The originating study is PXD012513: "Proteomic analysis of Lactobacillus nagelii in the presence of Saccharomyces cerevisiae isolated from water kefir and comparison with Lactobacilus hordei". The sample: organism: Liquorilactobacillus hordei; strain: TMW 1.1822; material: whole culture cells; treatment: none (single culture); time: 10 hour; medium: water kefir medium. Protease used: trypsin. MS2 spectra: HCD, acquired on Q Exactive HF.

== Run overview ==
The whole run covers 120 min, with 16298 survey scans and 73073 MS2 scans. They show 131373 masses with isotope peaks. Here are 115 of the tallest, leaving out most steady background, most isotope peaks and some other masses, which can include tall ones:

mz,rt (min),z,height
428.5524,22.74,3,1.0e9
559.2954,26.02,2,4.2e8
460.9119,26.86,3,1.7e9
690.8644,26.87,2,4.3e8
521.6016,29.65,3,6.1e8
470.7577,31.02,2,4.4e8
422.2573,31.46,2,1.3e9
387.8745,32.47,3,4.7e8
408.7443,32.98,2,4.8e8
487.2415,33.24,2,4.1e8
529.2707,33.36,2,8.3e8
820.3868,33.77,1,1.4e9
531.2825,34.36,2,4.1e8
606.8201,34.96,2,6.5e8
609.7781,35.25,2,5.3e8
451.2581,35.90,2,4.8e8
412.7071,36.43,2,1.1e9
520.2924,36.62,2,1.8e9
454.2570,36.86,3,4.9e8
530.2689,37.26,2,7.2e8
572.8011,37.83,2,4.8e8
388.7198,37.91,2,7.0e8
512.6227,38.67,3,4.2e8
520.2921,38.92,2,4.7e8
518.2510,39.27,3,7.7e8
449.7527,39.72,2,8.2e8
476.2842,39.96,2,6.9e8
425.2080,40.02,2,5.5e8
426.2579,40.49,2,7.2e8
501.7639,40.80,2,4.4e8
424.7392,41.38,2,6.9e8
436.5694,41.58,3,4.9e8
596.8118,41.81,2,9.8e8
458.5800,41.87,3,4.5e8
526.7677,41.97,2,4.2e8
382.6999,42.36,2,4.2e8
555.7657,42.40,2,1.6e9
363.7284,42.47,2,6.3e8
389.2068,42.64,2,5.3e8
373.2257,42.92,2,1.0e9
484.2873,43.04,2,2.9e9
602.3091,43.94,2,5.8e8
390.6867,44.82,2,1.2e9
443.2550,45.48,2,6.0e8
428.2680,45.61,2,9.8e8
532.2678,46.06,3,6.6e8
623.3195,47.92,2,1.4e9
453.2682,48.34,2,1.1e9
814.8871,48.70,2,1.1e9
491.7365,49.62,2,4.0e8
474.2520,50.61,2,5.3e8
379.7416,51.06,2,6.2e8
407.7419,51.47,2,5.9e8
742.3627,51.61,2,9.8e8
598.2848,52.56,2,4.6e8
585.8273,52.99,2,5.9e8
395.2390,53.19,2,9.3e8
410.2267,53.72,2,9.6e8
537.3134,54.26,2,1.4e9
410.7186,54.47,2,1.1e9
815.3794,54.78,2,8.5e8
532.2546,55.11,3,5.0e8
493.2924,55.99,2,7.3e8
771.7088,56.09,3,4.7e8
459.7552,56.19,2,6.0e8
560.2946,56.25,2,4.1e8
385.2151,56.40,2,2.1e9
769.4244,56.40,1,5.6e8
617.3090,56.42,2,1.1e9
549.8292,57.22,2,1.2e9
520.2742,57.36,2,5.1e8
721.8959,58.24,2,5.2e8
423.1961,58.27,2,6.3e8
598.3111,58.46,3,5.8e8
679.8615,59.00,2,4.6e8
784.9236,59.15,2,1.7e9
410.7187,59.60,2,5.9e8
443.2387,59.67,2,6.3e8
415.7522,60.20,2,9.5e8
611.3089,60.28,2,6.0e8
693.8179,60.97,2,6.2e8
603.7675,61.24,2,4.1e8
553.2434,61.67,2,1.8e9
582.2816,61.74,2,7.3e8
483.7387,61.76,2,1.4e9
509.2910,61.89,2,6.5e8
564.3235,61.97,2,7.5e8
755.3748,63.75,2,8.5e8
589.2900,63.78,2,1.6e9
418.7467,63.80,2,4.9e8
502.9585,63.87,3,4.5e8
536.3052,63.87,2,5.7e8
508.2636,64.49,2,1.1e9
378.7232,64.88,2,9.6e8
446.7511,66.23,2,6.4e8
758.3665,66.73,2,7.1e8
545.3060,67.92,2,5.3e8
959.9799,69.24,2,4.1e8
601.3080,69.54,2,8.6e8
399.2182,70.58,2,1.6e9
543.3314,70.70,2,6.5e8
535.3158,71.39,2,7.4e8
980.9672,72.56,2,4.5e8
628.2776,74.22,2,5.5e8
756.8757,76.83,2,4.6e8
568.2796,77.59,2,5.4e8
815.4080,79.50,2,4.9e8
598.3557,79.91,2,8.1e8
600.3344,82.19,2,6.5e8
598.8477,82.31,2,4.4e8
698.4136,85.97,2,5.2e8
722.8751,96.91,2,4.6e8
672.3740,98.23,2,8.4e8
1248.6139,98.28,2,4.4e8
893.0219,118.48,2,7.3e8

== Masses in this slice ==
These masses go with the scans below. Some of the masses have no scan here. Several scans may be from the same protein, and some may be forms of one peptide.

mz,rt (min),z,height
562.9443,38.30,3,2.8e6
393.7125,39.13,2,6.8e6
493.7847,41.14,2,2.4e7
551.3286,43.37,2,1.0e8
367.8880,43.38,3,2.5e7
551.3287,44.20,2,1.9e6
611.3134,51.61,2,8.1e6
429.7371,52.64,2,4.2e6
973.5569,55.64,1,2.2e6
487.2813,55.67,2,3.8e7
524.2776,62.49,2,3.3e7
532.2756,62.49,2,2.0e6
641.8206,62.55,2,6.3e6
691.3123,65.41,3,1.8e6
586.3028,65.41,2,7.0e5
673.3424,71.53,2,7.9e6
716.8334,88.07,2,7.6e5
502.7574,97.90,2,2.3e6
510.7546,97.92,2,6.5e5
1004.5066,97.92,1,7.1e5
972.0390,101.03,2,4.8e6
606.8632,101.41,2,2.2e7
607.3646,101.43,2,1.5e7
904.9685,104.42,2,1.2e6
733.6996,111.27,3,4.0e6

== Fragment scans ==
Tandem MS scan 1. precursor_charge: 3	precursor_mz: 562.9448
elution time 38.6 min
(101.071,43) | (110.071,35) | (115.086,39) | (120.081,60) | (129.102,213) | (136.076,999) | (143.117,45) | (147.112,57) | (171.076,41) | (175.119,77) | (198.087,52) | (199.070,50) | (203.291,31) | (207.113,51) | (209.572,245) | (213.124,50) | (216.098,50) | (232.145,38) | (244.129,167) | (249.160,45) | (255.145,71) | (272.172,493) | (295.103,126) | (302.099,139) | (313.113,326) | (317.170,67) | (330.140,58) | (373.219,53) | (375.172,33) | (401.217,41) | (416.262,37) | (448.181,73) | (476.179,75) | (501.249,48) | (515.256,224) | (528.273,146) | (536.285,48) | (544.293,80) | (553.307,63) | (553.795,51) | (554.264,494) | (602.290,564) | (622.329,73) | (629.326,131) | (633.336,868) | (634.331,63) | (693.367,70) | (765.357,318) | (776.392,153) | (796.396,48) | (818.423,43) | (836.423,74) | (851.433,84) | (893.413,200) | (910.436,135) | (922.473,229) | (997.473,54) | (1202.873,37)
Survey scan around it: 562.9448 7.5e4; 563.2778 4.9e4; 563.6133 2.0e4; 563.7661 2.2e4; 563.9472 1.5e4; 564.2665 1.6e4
Likeliest peptide: GVSHLQATGAYSNEPR
Confidence in the match: confident, 99%
Source protein: DUF2179 domain-containing protein (BSQ49_06355, A0A3Q8CLZ3, Liquorilactobacillus hordei)
Peak labels:
- 175.12: y1
- 272.17: y2
- 401.22: y3
- 515.26: y4
- 602.29: y5
- 765.36: y6
- 893.41: y8
- 244.13: b3
- 622.33: b6
- 693.37: b7
- 851.43: b9
- 922.47: b10
- 255.15: y2-NH3
- 129.10: a2
- 101.07: imm(Q)
- 110.07: imm(H)
- 136.08: imm(Y)

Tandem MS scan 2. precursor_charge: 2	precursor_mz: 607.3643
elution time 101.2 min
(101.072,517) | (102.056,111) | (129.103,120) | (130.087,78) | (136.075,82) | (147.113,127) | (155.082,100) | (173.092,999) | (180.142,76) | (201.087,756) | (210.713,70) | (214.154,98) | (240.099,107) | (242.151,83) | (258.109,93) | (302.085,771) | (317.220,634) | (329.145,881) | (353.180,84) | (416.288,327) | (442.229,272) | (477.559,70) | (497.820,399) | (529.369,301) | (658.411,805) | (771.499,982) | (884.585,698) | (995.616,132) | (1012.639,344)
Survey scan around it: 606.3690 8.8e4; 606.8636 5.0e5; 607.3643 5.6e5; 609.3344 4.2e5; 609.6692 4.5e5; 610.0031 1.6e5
Likeliest peptide: AEQLLEIVGLK isolated at M+1
Confidence in the match: confident, 99%
Source protein: Glutamine ABC transporter ATP-binding protein (glnQ, A0A3S6QTB3, Liquorilactobacillus hordei)
Peak labels:
- 147.11: y1
- 317.22: y3
- 416.29: y4
- 529.37: y5
- 658.41: y6
- 771.50: y7
- 884.59: y8
- 1012.64: y9
- 201.09: b2
- 329.15: b3
- 442.23: b4
- 129.10: y1-H2O
- 130.09: y1-NH3
- 995.62: y9-NH3
- 497.82: y9-H2O++
- 173.09: a2
- 214.15: int. QL-CO
- 240.10: int. EQ-H2O
- 242.15: int. QL
- 258.11: int. EQ
- 101.07: imm(Q)
- 102.06: imm(E)

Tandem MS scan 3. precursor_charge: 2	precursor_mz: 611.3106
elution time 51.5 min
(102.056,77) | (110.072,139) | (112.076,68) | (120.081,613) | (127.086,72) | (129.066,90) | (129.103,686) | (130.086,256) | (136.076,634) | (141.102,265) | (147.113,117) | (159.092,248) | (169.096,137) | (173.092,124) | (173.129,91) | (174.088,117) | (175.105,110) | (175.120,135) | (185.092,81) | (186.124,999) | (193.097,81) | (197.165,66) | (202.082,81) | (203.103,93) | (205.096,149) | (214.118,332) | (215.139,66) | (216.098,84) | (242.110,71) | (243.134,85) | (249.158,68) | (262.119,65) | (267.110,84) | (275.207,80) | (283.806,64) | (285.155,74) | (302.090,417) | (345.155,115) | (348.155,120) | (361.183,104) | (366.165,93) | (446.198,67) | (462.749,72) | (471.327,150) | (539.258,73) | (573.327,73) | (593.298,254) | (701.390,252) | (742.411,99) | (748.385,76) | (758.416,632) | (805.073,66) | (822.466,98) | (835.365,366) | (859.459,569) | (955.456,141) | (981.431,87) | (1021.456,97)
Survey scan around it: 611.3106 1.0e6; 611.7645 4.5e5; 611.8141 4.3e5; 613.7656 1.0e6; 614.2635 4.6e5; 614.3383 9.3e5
Likeliest peptide: FGGTTGGADIVAR
Confidence in the match: fairly confident, 85%
Source protein: DUF2179 domain-containing protein (BSQ49_06355, A0A3Q8CLZ3, Liquorilactobacillus hordei)
Peak labels:
- 175.12: y1
- 573.33: y5
- 701.39: y7
- 758.42: y8
- 859.46: y9
- 205.10: b2
- 262.12: b3
- 345.16: b4-H2O
- 446.20: b5-H2O
- 216.10: int. GGT
- 120.08: imm(F)

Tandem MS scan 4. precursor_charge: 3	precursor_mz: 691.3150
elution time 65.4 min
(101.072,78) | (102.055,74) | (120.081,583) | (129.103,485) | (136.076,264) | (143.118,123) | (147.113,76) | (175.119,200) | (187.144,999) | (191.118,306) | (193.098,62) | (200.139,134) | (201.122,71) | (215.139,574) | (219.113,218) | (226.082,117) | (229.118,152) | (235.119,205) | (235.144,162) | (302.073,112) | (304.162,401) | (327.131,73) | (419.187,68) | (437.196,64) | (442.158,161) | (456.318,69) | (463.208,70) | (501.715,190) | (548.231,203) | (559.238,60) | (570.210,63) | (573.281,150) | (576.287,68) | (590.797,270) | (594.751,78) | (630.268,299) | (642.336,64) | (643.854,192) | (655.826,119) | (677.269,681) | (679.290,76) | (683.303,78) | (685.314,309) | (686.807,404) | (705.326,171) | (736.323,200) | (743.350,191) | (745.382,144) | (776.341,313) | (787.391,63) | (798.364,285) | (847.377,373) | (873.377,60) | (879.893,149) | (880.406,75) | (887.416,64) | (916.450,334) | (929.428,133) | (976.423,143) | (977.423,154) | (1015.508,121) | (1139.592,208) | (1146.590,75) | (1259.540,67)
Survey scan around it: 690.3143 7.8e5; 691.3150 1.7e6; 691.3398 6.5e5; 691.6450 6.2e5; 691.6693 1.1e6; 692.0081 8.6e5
Likeliest peptide: QNTDQLLAADEHC[+57.0215]LC[+57.0215]QR
Confidence in the match: confident, 99%
Source protein: Transcriptional regulator (BSQ49_12610, A0A3Q8CDW9, Liquorilactobacillus hordei)
Peak labels:
- 175.12: y1
- 463.21: y3
- 576.29: y4
- 736.32: y5
- 873.38: y6
- 437.20: y6++
- 501.72: y7++
- 559.24: y8++
- 594.75: y9++
- 1259.54: y10
- 630.27: y10++
- 686.81: y11++
- 743.35: y12++
- 798.36: y13-H2O++
- 226.08: b2-NH3
- 327.13: b3-NH3
- 442.16: b4-NH3
- 570.21: b5-NH3
- 683.30: b6-NH3
- 101.07: a1
- 685.31: precursor-H2O+++
- 102.06: imm(E)

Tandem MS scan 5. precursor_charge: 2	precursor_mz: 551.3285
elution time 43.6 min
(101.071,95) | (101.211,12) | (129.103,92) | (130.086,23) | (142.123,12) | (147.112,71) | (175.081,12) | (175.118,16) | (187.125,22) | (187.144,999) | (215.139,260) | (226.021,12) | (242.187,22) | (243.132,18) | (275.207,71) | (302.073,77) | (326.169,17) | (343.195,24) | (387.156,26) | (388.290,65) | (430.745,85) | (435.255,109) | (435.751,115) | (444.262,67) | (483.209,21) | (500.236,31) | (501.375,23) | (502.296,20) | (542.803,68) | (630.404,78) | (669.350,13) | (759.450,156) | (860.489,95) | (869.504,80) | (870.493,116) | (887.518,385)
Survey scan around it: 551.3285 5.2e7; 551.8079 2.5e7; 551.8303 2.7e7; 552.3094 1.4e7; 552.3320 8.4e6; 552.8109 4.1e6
Likeliest peptide: TIQEEIIKK
Confidence in the match: confident, 99%
Source protein: Elongation factor G (fusA, A0A3Q8C8L0, Liquorilactobacillus hordei)
Peak labels:
- 147.11: y1
- 275.21: y2
- 388.29: y3
- 501.38: y4
- 887.52: y7
- 444.26: y7++
- 215.14: b2
- 343.20: b3
- 129.10: y1-H2O
- 130.09: y1-NH3
- 869.50: y7-H2O
- 870.49: y7-NH3
- 435.26: y7-H2O++
- 435.75: y7-NH3++
- 326.17: b3-NH3
- 187.14: a2
- 242.19: int. IK
- 243.13: int. EI
- 500.24: int. IQEE
- 101.07: imm(Q)

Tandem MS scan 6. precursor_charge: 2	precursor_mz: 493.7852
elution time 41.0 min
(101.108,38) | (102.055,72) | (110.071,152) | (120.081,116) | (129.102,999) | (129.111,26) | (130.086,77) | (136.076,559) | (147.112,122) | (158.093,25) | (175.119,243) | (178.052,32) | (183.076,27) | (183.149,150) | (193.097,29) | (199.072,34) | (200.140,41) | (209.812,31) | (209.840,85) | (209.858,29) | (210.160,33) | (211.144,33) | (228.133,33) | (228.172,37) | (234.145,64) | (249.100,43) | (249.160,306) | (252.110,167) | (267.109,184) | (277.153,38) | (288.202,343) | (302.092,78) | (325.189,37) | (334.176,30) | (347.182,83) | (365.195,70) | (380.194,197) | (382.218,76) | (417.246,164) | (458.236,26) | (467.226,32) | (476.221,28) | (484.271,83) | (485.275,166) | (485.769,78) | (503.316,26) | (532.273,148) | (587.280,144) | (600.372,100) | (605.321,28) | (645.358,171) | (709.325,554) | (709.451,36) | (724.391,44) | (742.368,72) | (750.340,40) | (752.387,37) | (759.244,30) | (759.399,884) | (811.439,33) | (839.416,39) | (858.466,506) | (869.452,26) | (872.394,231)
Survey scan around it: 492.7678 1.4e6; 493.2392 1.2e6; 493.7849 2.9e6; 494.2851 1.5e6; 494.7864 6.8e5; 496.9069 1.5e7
Likeliest peptide: KVNIDEIR
Confidence in the match: confident, 99%
Source protein: Glutamine ABC transporter ATP-binding protein (glnQ, A0A3S6QTB3, Liquorilactobacillus hordei)
Peak labels:
- 175.12: y1
- 288.20: y2
- 417.25: y3
- 532.27: y4
- 645.36: y5
- 759.40: y6
- 858.47: y7
- 228.17: b2
- 158.09: y1-NH3
- 742.37: y6-NH3
- 210.16: b2-H2O
- 211.14: b2-NH3
- 325.19: b3-NH3
- 277.15: b5-NH3++
- 101.11: a1
- 485.28: precursor-NH3++
- 102.06: imm(E)

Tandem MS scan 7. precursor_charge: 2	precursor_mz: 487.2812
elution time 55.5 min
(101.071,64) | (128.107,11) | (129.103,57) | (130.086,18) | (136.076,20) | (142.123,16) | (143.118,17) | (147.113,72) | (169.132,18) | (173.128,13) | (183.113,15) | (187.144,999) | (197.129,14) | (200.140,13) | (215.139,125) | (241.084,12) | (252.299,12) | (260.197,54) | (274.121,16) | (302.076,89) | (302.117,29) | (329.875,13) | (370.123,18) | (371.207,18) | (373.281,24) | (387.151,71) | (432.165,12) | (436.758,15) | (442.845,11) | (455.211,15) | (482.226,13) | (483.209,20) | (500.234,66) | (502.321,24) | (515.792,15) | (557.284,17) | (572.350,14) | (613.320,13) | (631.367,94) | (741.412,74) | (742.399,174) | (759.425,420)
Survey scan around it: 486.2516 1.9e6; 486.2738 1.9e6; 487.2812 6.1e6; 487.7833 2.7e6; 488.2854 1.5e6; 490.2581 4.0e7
Relative to scan 5, the neutral mass is about 128.09 Da lighter. Shared peaks include that scan's b2 and y1. Shifted by that mass: scan 5's y3 to 260.20 (y2 here), y4 to 373.28 (y3 here), y7 to 759.43 (y6 here).
Likeliest peptide: TIQEEIIK
Confidence in the match: confident, 99%
Source protein: Elongation factor G (fusA, A0A3Q8C8L0, Liquorilactobacillus hordei)
Peak labels:
- 147.11: y1
- 260.20: y2
- 373.28: y3
- 502.32: y4
- 631.37: y5
- 759.43: y6
- 436.76: y7++
- 215.14: b2
- 129.10: y1-H2O
- 130.09: y1-NH3
- 741.41: y6-H2O
- 742.40: y6-NH3
- 371.21: y6-H2O++
- 197.13: b2-H2O
- 455.21: b4-NH3
- 187.14: a2
- 387.15: int. QEE
- 500.23: int. IQEE
- 101.07: imm(Q)

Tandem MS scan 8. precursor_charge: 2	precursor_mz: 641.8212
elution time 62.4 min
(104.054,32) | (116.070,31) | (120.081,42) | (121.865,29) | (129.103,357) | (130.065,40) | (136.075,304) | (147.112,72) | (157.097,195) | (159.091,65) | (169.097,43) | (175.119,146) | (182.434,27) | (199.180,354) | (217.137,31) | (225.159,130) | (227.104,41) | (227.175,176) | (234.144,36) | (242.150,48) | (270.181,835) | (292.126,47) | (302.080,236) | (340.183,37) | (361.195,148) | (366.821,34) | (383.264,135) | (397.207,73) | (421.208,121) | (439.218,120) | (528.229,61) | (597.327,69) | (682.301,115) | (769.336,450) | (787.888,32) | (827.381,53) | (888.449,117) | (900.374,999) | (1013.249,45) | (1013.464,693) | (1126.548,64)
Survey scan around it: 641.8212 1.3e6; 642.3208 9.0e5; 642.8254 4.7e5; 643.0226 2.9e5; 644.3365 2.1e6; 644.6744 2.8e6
Likeliest peptide: GVIIMSNEYEK
Confidence in the match: confident, 99%
Source protein: DUF2179 domain-containing protein (BSQ49_06355, A0A3Q8CLZ3, Liquorilactobacillus hordei)
Peak labels:
- 147.11: y1
- 439.22: y3
- 682.30: y5
- 769.34: y6
- 900.37: y7
- 1013.46: y8
- 1126.55: y9
- 157.10: b2
- 270.18: b3
- 383.26: b4
- 421.21: y3-H2O
- 129.10: a2
- 199.18: int. II-CO
- 227.18: int. II
- 104.05: imm(M)
- 136.08: imm(Y)

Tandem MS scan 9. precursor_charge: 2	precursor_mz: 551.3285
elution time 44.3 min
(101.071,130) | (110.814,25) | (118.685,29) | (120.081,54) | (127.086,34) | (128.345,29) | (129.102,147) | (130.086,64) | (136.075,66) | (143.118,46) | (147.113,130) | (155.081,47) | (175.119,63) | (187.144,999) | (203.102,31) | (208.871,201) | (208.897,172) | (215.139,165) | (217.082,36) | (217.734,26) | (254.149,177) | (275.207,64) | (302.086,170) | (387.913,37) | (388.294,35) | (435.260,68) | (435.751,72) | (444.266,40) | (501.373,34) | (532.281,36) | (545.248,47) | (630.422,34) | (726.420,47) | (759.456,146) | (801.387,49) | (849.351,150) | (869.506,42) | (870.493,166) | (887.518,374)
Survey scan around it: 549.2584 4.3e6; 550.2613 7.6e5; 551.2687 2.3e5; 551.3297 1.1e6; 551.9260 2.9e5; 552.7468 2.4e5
Same precursor as scan 5. Recurring here: scan 5's b2, y1, y2, y3, y4, y7 and y7++.
Likeliest peptide: TIQEEIIKK
Confidence in the match: confident, 99%
Source protein: Elongation factor G (fusA, A0A3Q8C8L0, Liquorilactobacillus hordei)
Peak labels:
- 147.11: y1
- 275.21: y2
- 388.29: y3
- 501.37: y4
- 630.42: y5
- 759.46: y6
- 887.52: y7
- 444.27: y7++
- 215.14: b2
- 129.10: y1-H2O
- 130.09: y1-NH3
- 869.51: y7-H2O
- 870.49: y7-NH3
- 435.26: y7-H2O++
- 435.75: y7-NH3++
- 187.14: a2
- 101.07: imm(Q)

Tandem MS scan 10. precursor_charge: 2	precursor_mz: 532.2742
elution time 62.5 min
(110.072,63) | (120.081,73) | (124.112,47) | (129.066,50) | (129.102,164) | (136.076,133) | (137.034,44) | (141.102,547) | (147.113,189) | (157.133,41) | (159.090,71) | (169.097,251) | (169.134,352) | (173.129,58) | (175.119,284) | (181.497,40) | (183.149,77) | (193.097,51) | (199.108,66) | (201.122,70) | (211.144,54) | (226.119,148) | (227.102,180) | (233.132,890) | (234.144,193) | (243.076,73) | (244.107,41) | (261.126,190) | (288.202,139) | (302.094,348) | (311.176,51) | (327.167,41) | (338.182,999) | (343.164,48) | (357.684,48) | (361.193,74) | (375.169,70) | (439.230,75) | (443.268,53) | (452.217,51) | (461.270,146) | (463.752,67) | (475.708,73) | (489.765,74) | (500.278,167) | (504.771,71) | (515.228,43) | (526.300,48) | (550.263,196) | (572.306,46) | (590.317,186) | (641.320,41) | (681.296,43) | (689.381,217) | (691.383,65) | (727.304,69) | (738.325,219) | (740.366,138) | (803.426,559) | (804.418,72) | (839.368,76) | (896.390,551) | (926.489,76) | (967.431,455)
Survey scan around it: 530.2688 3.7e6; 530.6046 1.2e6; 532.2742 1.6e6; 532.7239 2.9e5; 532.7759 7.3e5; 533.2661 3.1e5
Likeliest peptide: M[+15.9949]INVENLSK
Confidence in the match: confident, 99%
Source protein: Glutamine ABC transporter ATP-binding protein (glnQ, A0A3S6QTB3, Liquorilactobacillus hordei)
Peak labels:
- 147.11: y1
- 234.14: y2
- 461.27: y4
- 590.32: y5
- 689.38: y6
- 803.43: y7
- 261.13: b2
- 375.17: b3
- 129.10: y1-H2O
- 572.31: y5-H2O
- 233.13: a2
- 500.28: precursor-CH4SO++

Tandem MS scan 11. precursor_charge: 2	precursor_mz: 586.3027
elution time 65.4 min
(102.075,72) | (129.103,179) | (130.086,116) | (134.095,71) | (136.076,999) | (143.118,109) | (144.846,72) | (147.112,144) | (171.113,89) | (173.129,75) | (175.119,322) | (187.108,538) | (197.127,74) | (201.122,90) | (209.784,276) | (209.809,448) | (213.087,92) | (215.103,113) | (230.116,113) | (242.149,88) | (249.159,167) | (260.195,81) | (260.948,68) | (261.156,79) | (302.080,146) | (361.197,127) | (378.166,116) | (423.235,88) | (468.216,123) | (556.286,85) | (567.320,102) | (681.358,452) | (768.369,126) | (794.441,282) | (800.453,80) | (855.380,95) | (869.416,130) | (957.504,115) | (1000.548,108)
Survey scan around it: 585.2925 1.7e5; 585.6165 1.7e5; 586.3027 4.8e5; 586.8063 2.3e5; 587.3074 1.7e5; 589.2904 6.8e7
Likeliest peptide: DVYLGTYVNK
Confidence in the match: confident, 99%
Source protein: DUF421 domain-containing protein (BSQ49_09480, A0A3S6QQN6, Liquorilactobacillus hordei)
Peak labels:
- 147.11: y1
- 261.16: y2
- 681.36: y6
- 794.44: y7
- 957.50: y8
- 215.10: b2
- 378.17: b3
- 129.10: y1-H2O
- 130.09: y1-NH3
- 187.11: a2
- 143.12: int. LG-CO
- 171.11: int. LG
- 136.08: imm(Y)

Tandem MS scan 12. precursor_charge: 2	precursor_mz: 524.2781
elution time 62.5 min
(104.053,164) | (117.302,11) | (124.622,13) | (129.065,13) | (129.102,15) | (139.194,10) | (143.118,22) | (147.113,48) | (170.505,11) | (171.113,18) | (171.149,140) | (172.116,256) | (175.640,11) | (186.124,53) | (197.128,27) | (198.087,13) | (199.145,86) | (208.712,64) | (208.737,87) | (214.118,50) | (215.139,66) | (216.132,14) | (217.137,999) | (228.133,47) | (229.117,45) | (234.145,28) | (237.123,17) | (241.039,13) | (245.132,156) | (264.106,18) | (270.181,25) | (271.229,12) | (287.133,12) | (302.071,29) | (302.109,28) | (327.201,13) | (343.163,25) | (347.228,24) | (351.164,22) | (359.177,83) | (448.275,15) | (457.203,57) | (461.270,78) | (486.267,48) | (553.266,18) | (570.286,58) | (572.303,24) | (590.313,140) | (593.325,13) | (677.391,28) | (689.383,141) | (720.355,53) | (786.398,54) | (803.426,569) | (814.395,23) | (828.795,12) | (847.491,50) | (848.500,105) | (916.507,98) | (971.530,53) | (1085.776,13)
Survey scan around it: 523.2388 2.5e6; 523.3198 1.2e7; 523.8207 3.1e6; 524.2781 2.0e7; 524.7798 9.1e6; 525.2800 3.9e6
Compared with scan 10, the neutral mass is about 15.99 Da lighter. Shared peaks include scan 10's y1, y2, y4, y5, y6 and y7. Shifted by that mass: that scan's b2 to 245.13, b3 to 359.18.
Likeliest peptide: MINVENLSK
Confidence in the match: confident, 99%
Source protein: Glutamine ABC transporter ATP-binding protein (glnQ, A0A3S6QTB3, Liquorilactobacillus hordei)
Peak labels:
- 147.11: y1
- 234.15: y2
- 347.23: y3
- 461.27: y4
- 590.31: y5
- 689.38: y6
- 803.43: y7
- 916.51: y8
- 245.13: b2
- 359.18: b3
- 129.10: y1-H2O
- 216.13: y2-H2O
- 572.30: y5-H2O
- 786.40: y7-NH3
- 217.14: a2
- 186.12: int. NV-CO
- 214.12: int. NV
- 228.13: int. IN
- 229.12: int. VE
- 327.20: int. INV
- 343.16: int. NVE
- 457.20: int. NVEN
- 104.05: imm(M)

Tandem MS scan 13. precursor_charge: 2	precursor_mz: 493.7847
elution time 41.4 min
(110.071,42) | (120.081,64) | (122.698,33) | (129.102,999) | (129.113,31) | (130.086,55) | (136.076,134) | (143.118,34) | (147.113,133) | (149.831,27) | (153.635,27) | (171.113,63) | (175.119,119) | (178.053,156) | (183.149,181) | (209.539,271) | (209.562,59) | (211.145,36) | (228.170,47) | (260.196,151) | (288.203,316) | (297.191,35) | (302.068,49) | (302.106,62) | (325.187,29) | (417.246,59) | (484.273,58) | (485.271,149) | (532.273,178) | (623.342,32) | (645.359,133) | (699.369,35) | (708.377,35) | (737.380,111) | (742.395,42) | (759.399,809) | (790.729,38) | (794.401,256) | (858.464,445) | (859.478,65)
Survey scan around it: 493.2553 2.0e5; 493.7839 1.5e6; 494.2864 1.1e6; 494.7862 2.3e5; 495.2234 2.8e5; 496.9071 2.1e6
Same precursor as scan 6 and at about the same time. Recurring here: that scan's b2, y1, y2, y3, y4, y5, y6 and y7.
Likeliest peptide: KVNIDEIR
Confidence in the match: confident, 99%
Source protein: Glutamine ABC transporter ATP-binding protein (glnQ, A0A3S6QTB3, Liquorilactobacillus hordei)
Peak labels:
- 175.12: y1
- 288.20: y2
- 417.25: y3
- 532.27: y4
- 645.36: y5
- 759.40: y6
- 858.46: y7
- 228.17: b2
- 699.37: b6
- 211.15: b2-NH3
- 325.19: b3-NH3
- 485.27: precursor-NH3++
- 129.11: imm(R)

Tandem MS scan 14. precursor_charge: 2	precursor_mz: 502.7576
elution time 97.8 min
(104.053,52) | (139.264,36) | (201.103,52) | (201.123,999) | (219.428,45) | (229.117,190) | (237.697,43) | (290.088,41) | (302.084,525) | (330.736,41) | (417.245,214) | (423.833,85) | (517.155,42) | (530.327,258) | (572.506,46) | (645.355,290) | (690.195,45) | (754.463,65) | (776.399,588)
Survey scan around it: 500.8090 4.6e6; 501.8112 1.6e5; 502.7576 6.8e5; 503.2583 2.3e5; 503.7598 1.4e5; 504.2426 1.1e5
Likeliest peptide: DIMDILER
Confidence in the match: confident, 98%
Source protein: DUF2179 domain-containing protein (BSQ49_06355, A0A3Q8CLZ3, Liquorilactobacillus hordei)
Peak labels:
- 417.25: y3
- 530.33: y4
- 645.36: y5
- 776.40: y6
- 229.12: b2
- 201.12: a2
- 104.05: imm(M)

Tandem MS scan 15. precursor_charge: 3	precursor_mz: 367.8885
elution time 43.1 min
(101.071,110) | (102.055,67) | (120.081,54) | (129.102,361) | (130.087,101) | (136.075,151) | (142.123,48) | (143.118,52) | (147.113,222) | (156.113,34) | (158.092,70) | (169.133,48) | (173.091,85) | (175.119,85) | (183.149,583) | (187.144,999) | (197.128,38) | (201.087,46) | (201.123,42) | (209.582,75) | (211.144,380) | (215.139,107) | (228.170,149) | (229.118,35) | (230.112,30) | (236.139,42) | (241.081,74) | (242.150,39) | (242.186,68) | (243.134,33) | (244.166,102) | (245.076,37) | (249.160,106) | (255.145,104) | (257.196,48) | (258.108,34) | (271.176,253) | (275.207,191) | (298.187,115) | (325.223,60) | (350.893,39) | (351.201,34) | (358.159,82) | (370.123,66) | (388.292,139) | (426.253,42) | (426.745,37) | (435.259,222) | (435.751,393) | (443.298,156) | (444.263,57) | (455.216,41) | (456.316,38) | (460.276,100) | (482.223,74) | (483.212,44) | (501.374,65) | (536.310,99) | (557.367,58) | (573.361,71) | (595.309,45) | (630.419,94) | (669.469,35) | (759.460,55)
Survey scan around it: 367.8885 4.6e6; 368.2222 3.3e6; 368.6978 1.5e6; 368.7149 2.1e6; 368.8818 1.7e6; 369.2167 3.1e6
Same neutral mass as scan 5, at another charge. Recurring here: that scan's b2, y1, y2, y3, y4 and y7++.
Likeliest peptide: TIQEEIIKK
Confidence in the match: confident, 99%
Source protein: Elongation factor G (fusA, A0A3Q8C8L0, Liquorilactobacillus hordei)
Peak labels:
- 147.11: y1
- 275.21: y2
- 388.29: y3
- 501.37: y4
- 630.42: y5
- 759.46: y6
- 444.26: y7++
- 215.14: b2
- 129.10: y1-H2O
- 130.09: y1-NH3
- 257.20: y2-H2O
- 435.26: y7-H2O++
- 435.75: y7-NH3++
- 197.13: b2-H2O
- 455.22: b4-NH3
- 187.14: a2
- 101.07: imm(Q)
- 102.06: imm(E)

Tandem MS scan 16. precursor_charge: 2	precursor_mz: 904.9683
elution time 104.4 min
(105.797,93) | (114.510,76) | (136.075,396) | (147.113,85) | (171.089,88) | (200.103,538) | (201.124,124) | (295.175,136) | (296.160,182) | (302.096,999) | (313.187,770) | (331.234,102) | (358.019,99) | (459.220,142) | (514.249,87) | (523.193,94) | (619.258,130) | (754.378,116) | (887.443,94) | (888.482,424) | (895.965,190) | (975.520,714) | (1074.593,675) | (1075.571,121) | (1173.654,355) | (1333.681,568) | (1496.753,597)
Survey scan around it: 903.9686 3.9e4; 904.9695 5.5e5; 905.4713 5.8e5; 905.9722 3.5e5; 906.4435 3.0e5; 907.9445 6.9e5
Likeliest peptide: QAIYC[+57.0215]VVSPSELMALK
Confidence in the match: confident, 99%
Source protein: DUF2179 domain-containing protein (BSQ49_06355, A0A3Q8CLZ3, Liquorilactobacillus hordei)
Peak labels:
- 147.11: y1
- 331.23: y3
- 888.48: y8
- 975.52: y9
- 1074.59: y10
- 1173.65: y11
- 1333.68: y12
- 1496.75: y13
- 200.10: b2
- 313.19: b3
- 295.18: b3-H2O
- 296.16: b3-NH3
- 459.22: b4-NH3
- 619.26: b5-NH3
- 895.97: precursor-H2O++
- 136.08: imm(Y)

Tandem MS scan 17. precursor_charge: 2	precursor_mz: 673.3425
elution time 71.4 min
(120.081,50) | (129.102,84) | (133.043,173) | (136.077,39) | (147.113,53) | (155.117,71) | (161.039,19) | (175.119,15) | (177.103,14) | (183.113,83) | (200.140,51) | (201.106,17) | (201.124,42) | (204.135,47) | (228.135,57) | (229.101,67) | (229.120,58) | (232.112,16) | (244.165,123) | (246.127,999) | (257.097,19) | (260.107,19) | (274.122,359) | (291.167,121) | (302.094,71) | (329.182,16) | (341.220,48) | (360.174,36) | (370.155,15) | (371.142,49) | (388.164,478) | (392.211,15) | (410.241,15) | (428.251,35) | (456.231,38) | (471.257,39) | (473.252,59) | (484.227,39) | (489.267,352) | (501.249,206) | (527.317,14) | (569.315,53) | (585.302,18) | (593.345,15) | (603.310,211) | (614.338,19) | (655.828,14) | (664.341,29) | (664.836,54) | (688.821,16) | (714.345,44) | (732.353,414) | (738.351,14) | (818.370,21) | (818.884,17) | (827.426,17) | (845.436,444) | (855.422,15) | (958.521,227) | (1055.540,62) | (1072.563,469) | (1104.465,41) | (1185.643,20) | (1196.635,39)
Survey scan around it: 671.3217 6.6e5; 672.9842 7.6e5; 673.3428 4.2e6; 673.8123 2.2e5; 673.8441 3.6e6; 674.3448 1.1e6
Likeliest peptide: C[+57.0215]LNLLENPTSGK
Confidence in the match: confident, 99%
Source protein: Glutamine ABC transporter ATP-binding protein (glnQ, A0A3S6QTB3, Liquorilactobacillus hordei)
Peak labels:
- 147.11: y1
- 204.14: y2
- 291.17: y3
- 392.21: y4
- 489.27: y5
- 603.31: y6
- 732.35: y7
- 845.44: y8
- 958.52: y9
- 1072.56: y10
- 1185.64: y11
- 274.12: b2
- 388.16: b3
- 501.25: b4
- 614.34: b5
- 129.10: y1-H2O
- 471.26: y5-H2O
- 585.30: y6-H2O
- 714.35: y7-H2O
- 827.43: y8-H2O
- 370.16: b3-H2O
- 371.14: b3-NH3
- 484.23: b4-NH3
- 133.04: a1
- 246.13: a2
- 360.17: a3
- 473.25: a4
- 664.34: precursor-H2O++
- 664.84: precursor-NH3++
- 200.14: int. LN-CO
- 228.14: int. LN
- 341.22: int. LNL

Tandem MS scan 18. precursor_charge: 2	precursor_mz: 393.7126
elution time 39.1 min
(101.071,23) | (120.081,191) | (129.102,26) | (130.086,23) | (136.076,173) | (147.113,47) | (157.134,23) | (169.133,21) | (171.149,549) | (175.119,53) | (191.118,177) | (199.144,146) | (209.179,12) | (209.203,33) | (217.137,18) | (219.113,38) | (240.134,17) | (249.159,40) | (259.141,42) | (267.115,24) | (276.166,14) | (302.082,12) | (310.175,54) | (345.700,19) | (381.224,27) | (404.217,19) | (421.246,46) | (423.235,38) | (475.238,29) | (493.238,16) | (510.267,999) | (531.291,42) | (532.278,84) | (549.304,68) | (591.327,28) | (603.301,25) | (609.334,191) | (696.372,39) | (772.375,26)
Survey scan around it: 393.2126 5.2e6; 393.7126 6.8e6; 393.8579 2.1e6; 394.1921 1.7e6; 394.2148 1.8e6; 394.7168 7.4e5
Likeliest peptide: none found

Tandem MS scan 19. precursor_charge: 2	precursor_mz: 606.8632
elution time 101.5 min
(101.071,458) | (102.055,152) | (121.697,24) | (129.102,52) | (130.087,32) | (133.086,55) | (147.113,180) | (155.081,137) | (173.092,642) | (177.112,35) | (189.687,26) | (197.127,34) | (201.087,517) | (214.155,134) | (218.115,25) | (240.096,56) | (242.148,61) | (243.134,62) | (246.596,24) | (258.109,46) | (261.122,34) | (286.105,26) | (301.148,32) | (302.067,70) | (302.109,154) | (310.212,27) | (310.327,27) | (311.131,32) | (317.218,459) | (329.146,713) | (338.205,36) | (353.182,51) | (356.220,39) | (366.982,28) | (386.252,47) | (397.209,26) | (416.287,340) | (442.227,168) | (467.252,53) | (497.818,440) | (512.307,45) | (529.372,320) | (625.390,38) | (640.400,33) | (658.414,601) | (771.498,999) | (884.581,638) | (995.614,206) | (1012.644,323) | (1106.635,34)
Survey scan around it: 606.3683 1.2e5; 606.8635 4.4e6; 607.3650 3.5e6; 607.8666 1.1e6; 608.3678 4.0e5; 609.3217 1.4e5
Likeliest peptide: AEQLLEIVGLK
Confidence in the match: confident, 99%
Source protein: Glutamine ABC transporter ATP-binding protein (glnQ, A0A3S6QTB3, Liquorilactobacillus hordei)
Peak labels:
- 147.11: y1
- 317.22: y3
- 416.29: y4
- 529.37: y5
- 658.41: y6
- 771.50: y7
- 386.25: y7++
- 884.58: y8
- 1012.64: y9
- 201.09: b2
- 329.15: b3
- 442.23: b4
- 129.10: y1-H2O
- 130.09: y1-NH3
- 640.40: y6-H2O
- 995.61: y9-NH3
- 497.82: y9-H2O++
- 311.13: b3-H2O
- 173.09: a2
- 301.15: a3
- 214.16: int. QL-CO
- 240.10: int. EQ-H2O
- 242.15: int. QL
- 243.13: int. LE
- 258.11: int. EQ
- 338.21: int. LLE-H2O
- 356.22: int. LLE
- 101.07: imm(Q)
- 102.06: imm(E)

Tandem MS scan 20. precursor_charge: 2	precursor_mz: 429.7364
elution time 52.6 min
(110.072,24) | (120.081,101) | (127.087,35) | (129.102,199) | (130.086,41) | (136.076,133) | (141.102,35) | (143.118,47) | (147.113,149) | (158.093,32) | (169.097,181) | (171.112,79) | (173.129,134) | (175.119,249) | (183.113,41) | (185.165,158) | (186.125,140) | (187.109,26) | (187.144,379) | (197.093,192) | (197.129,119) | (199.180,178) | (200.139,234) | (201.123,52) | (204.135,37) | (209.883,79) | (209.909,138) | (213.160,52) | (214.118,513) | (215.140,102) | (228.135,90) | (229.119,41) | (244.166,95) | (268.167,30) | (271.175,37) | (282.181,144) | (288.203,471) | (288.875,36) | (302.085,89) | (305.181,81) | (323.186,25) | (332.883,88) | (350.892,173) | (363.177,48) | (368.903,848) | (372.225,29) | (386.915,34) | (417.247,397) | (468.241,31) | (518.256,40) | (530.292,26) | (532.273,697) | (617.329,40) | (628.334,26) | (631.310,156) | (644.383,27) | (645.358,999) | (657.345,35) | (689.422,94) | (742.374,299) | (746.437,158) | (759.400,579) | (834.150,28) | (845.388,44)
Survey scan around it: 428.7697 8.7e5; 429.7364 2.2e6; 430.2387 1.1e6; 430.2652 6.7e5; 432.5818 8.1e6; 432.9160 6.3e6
Relative to scan 13, this peptide measures about 128.10 Da lighter. Shared peaks include scan 13's y1, y2, y3, y4, y5 and y6.
Likeliest peptide: VNIDEIR
Confidence in the match: confident, 98%
Source protein: Glutamine ABC transporter ATP-binding protein (glnQ, A0A3S6QTB3, Liquorilactobacillus hordei)
Peak labels:
- 175.12: y1
- 288.20: y2
- 417.25: y3
- 532.27: y4
- 645.36: y5
- 323.19: y5++
- 759.40: y6
- 214.12: b2
- 158.09: y1-NH3
- 271.18: y2-NH3
- 628.33: y5-NH3
- 742.37: y6-NH3
- 197.09: b2-NH3
- 186.13: a2
- 200.14: int. NI-CO
- 201.12: int. ID-CO
- 228.14: int. NI
- 229.12: int. ID

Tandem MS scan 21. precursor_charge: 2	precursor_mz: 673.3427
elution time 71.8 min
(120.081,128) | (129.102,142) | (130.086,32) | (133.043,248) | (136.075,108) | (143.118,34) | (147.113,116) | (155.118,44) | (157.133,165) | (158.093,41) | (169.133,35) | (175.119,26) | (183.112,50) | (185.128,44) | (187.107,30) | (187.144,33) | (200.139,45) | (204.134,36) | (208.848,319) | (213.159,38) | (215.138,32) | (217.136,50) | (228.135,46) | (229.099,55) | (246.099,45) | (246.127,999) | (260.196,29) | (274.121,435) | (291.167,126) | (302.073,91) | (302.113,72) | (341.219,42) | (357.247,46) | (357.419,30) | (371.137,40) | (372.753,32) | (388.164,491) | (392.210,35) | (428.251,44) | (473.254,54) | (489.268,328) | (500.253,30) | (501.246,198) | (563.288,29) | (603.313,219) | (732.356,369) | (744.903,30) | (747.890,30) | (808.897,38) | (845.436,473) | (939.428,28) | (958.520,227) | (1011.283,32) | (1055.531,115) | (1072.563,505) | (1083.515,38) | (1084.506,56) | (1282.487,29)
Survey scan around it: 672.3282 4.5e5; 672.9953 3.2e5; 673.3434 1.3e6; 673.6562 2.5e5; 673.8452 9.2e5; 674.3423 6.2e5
Same precursor as scan 17 and at about the same time. The peaks in common include scan 17's y3, y4, y5, y6, y7, y8, y9 and y10.
Likeliest peptide: C[+57.0215]LNLLENPTSGK
Confidence in the match: confident, 99%
Source protein: Glutamine ABC transporter ATP-binding protein (glnQ, A0A3S6QTB3, Liquorilactobacillus hordei)
Peak labels:
- 147.11: y1
- 204.13: y2
- 291.17: y3
- 392.21: y4
- 489.27: y5
- 603.31: y6
- 732.36: y7
- 845.44: y8
- 958.52: y9
- 1072.56: y10
- 274.12: b2
- 388.16: b3
- 501.25: b4
- 1055.53: b9
- 129.10: y1-H2O
- 130.09: y1-NH3
- 187.11: y2-NH3
- 371.14: b3-NH3
- 133.04: a1
- 246.13: a2
- 473.25: a4
- 200.14: int. LN-CO
- 228.14: int. LN
- 341.22: int. LNL

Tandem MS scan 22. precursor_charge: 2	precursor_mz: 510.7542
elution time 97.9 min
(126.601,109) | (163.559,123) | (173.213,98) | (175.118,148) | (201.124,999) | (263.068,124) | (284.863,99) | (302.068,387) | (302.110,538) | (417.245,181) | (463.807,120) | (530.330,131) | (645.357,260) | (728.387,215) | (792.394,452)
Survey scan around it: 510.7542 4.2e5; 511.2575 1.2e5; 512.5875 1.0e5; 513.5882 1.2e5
Against scan 14, this peptide measures about 15.99 Da heavier. The peaks in common include that scan's y3, y4 and y5. Moved by the same mass: scan 14's y6 to 792.39.
Likeliest peptide: DIM[+15.9949]DILER
Confidence in the match: confident, 98%
Source protein: DUF2179 domain-containing protein (BSQ49_06355, A0A3Q8CLZ3, Liquorilactobacillus hordei)
Peak labels:
- 175.12: y1
- 417.25: y3
- 530.33: y4
- 645.36: y5
- 792.39: y6
- 201.12: a2
- 263.07: int. M[+15.9949]D

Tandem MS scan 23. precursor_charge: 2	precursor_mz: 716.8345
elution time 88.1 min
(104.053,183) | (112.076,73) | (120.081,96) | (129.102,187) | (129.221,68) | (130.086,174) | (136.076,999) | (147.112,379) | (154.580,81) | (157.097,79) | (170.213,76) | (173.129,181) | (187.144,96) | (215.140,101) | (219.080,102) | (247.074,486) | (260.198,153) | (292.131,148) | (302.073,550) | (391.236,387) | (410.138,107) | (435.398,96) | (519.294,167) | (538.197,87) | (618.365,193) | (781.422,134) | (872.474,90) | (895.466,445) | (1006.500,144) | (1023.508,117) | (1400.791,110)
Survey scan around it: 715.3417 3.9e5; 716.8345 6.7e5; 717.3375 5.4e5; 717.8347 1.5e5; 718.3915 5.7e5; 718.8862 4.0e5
Likeliest peptide: MDYQNYVQMLK
Confidence in the match: confident, 99%
Source protein: Transcriptional regulator (BSQ49_12610, A0A3Q8CDW9, Liquorilactobacillus hordei)
Peak labels:
- 147.11: y1
- 260.20: y2
- 391.24: y3
- 519.29: y4
- 618.37: y5
- 781.42: y6
- 895.47: y7
- 247.07: b2
- 410.14: b3
- 538.20: b4
- 129.10: y1-H2O
- 130.09: y1-NH3
- 1006.50: y8-NH3
- 219.08: a2
- 292.13: int. YQ
- 104.05: imm(M)
- 136.08: imm(Y)

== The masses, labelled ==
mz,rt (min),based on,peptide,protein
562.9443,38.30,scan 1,GVSHLQATGAYSNEPR,DUF2179 domain-containing protein (A0A3Q8CLZ3)
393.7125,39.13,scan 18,unassigned,-
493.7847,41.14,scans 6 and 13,KVNIDEIR,glnQ
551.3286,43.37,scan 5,TIQEEIIKK,fusA
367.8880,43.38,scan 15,TIQEEIIKK,fusA
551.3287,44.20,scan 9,TIQEEIIKK,fusA
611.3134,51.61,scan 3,FGGTTGGADIVAR,DUF2179 domain-containing protein (A0A3Q8CLZ3)
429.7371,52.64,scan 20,VNIDEIR,glnQ
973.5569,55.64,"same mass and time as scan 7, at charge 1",TIQEEIIK,fusA
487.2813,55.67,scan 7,TIQEEIIK,fusA
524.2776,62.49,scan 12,MINVENLSK,glnQ
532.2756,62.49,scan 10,M[+15.9949]INVENLSK,glnQ
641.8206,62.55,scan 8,GVIIMSNEYEK,DUF2179 domain-containing protein (A0A3Q8CLZ3)
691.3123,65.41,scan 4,QNTDQLLAADEHC[+57.0215]LC[+57.0215]QR,Transcriptional regulator (A0A3Q8CDW9)
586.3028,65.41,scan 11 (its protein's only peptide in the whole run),DVYLGTYVNK,DUF421 domain-containing protein (A0A3S6QQN6) (rests on one peptide)
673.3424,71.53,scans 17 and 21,C[+57.0215]LNLLENPTSGK,glnQ
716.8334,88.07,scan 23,MDYQNYVQMLK,Transcriptional regulator (A0A3Q8CDW9)
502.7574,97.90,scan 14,DIMDILER,DUF2179 domain-containing protein (A0A3Q8CLZ3)
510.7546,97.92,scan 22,DIM[+15.9949]DILER,DUF2179 domain-containing protein (A0A3Q8CLZ3)
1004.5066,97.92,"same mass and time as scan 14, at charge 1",DIMDILER,DUF2179 domain-containing protein (A0A3Q8CLZ3)
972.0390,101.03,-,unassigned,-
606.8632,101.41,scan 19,AEQLLEIVGLK,glnQ
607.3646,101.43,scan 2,AEQLLEIVGLK isolated at M+1,glnQ
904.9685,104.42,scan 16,QAIYC[+57.0215]VVSPSELMALK,DUF2179 domain-containing protein (A0A3Q8CLZ3)
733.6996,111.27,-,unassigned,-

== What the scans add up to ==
- Scans 1, 3, 8, 14, 16 and 22: 5 peptides of DUF2179 domain-containing protein (BSQ49_06355, A0A3Q8CLZ3, Liquorilactobacillus hordei). These scans cover residues 131-143, 203-213 and 217-256 of its 295 residues.
- Scans 2, 6, 10, 12, 13, 17, 19, 20 and 21: 5 peptides of Glutamine ABC transporter ATP-binding protein (glnQ, A0A3S6QTB3, Liquorilactobacillus hordei). These scans cover residues 1-9, 46-57, 69-76 and 117-127 of its 241 residues.
- Scans 4 and 23: 2 peptides of Transcriptional regulator (BSQ49_12610, A0A3Q8CDW9, Liquorilactobacillus hordei). These scans cover residues 1-11 and 82-98 of its 107 residues.
- Scans 5, 7, 9 and 15: 2 peptides of Elongation factor G (fusA, A0A3Q8C8L0, Liquorilactobacillus hordei). These scans cover residues 683-691 of its 697 residues.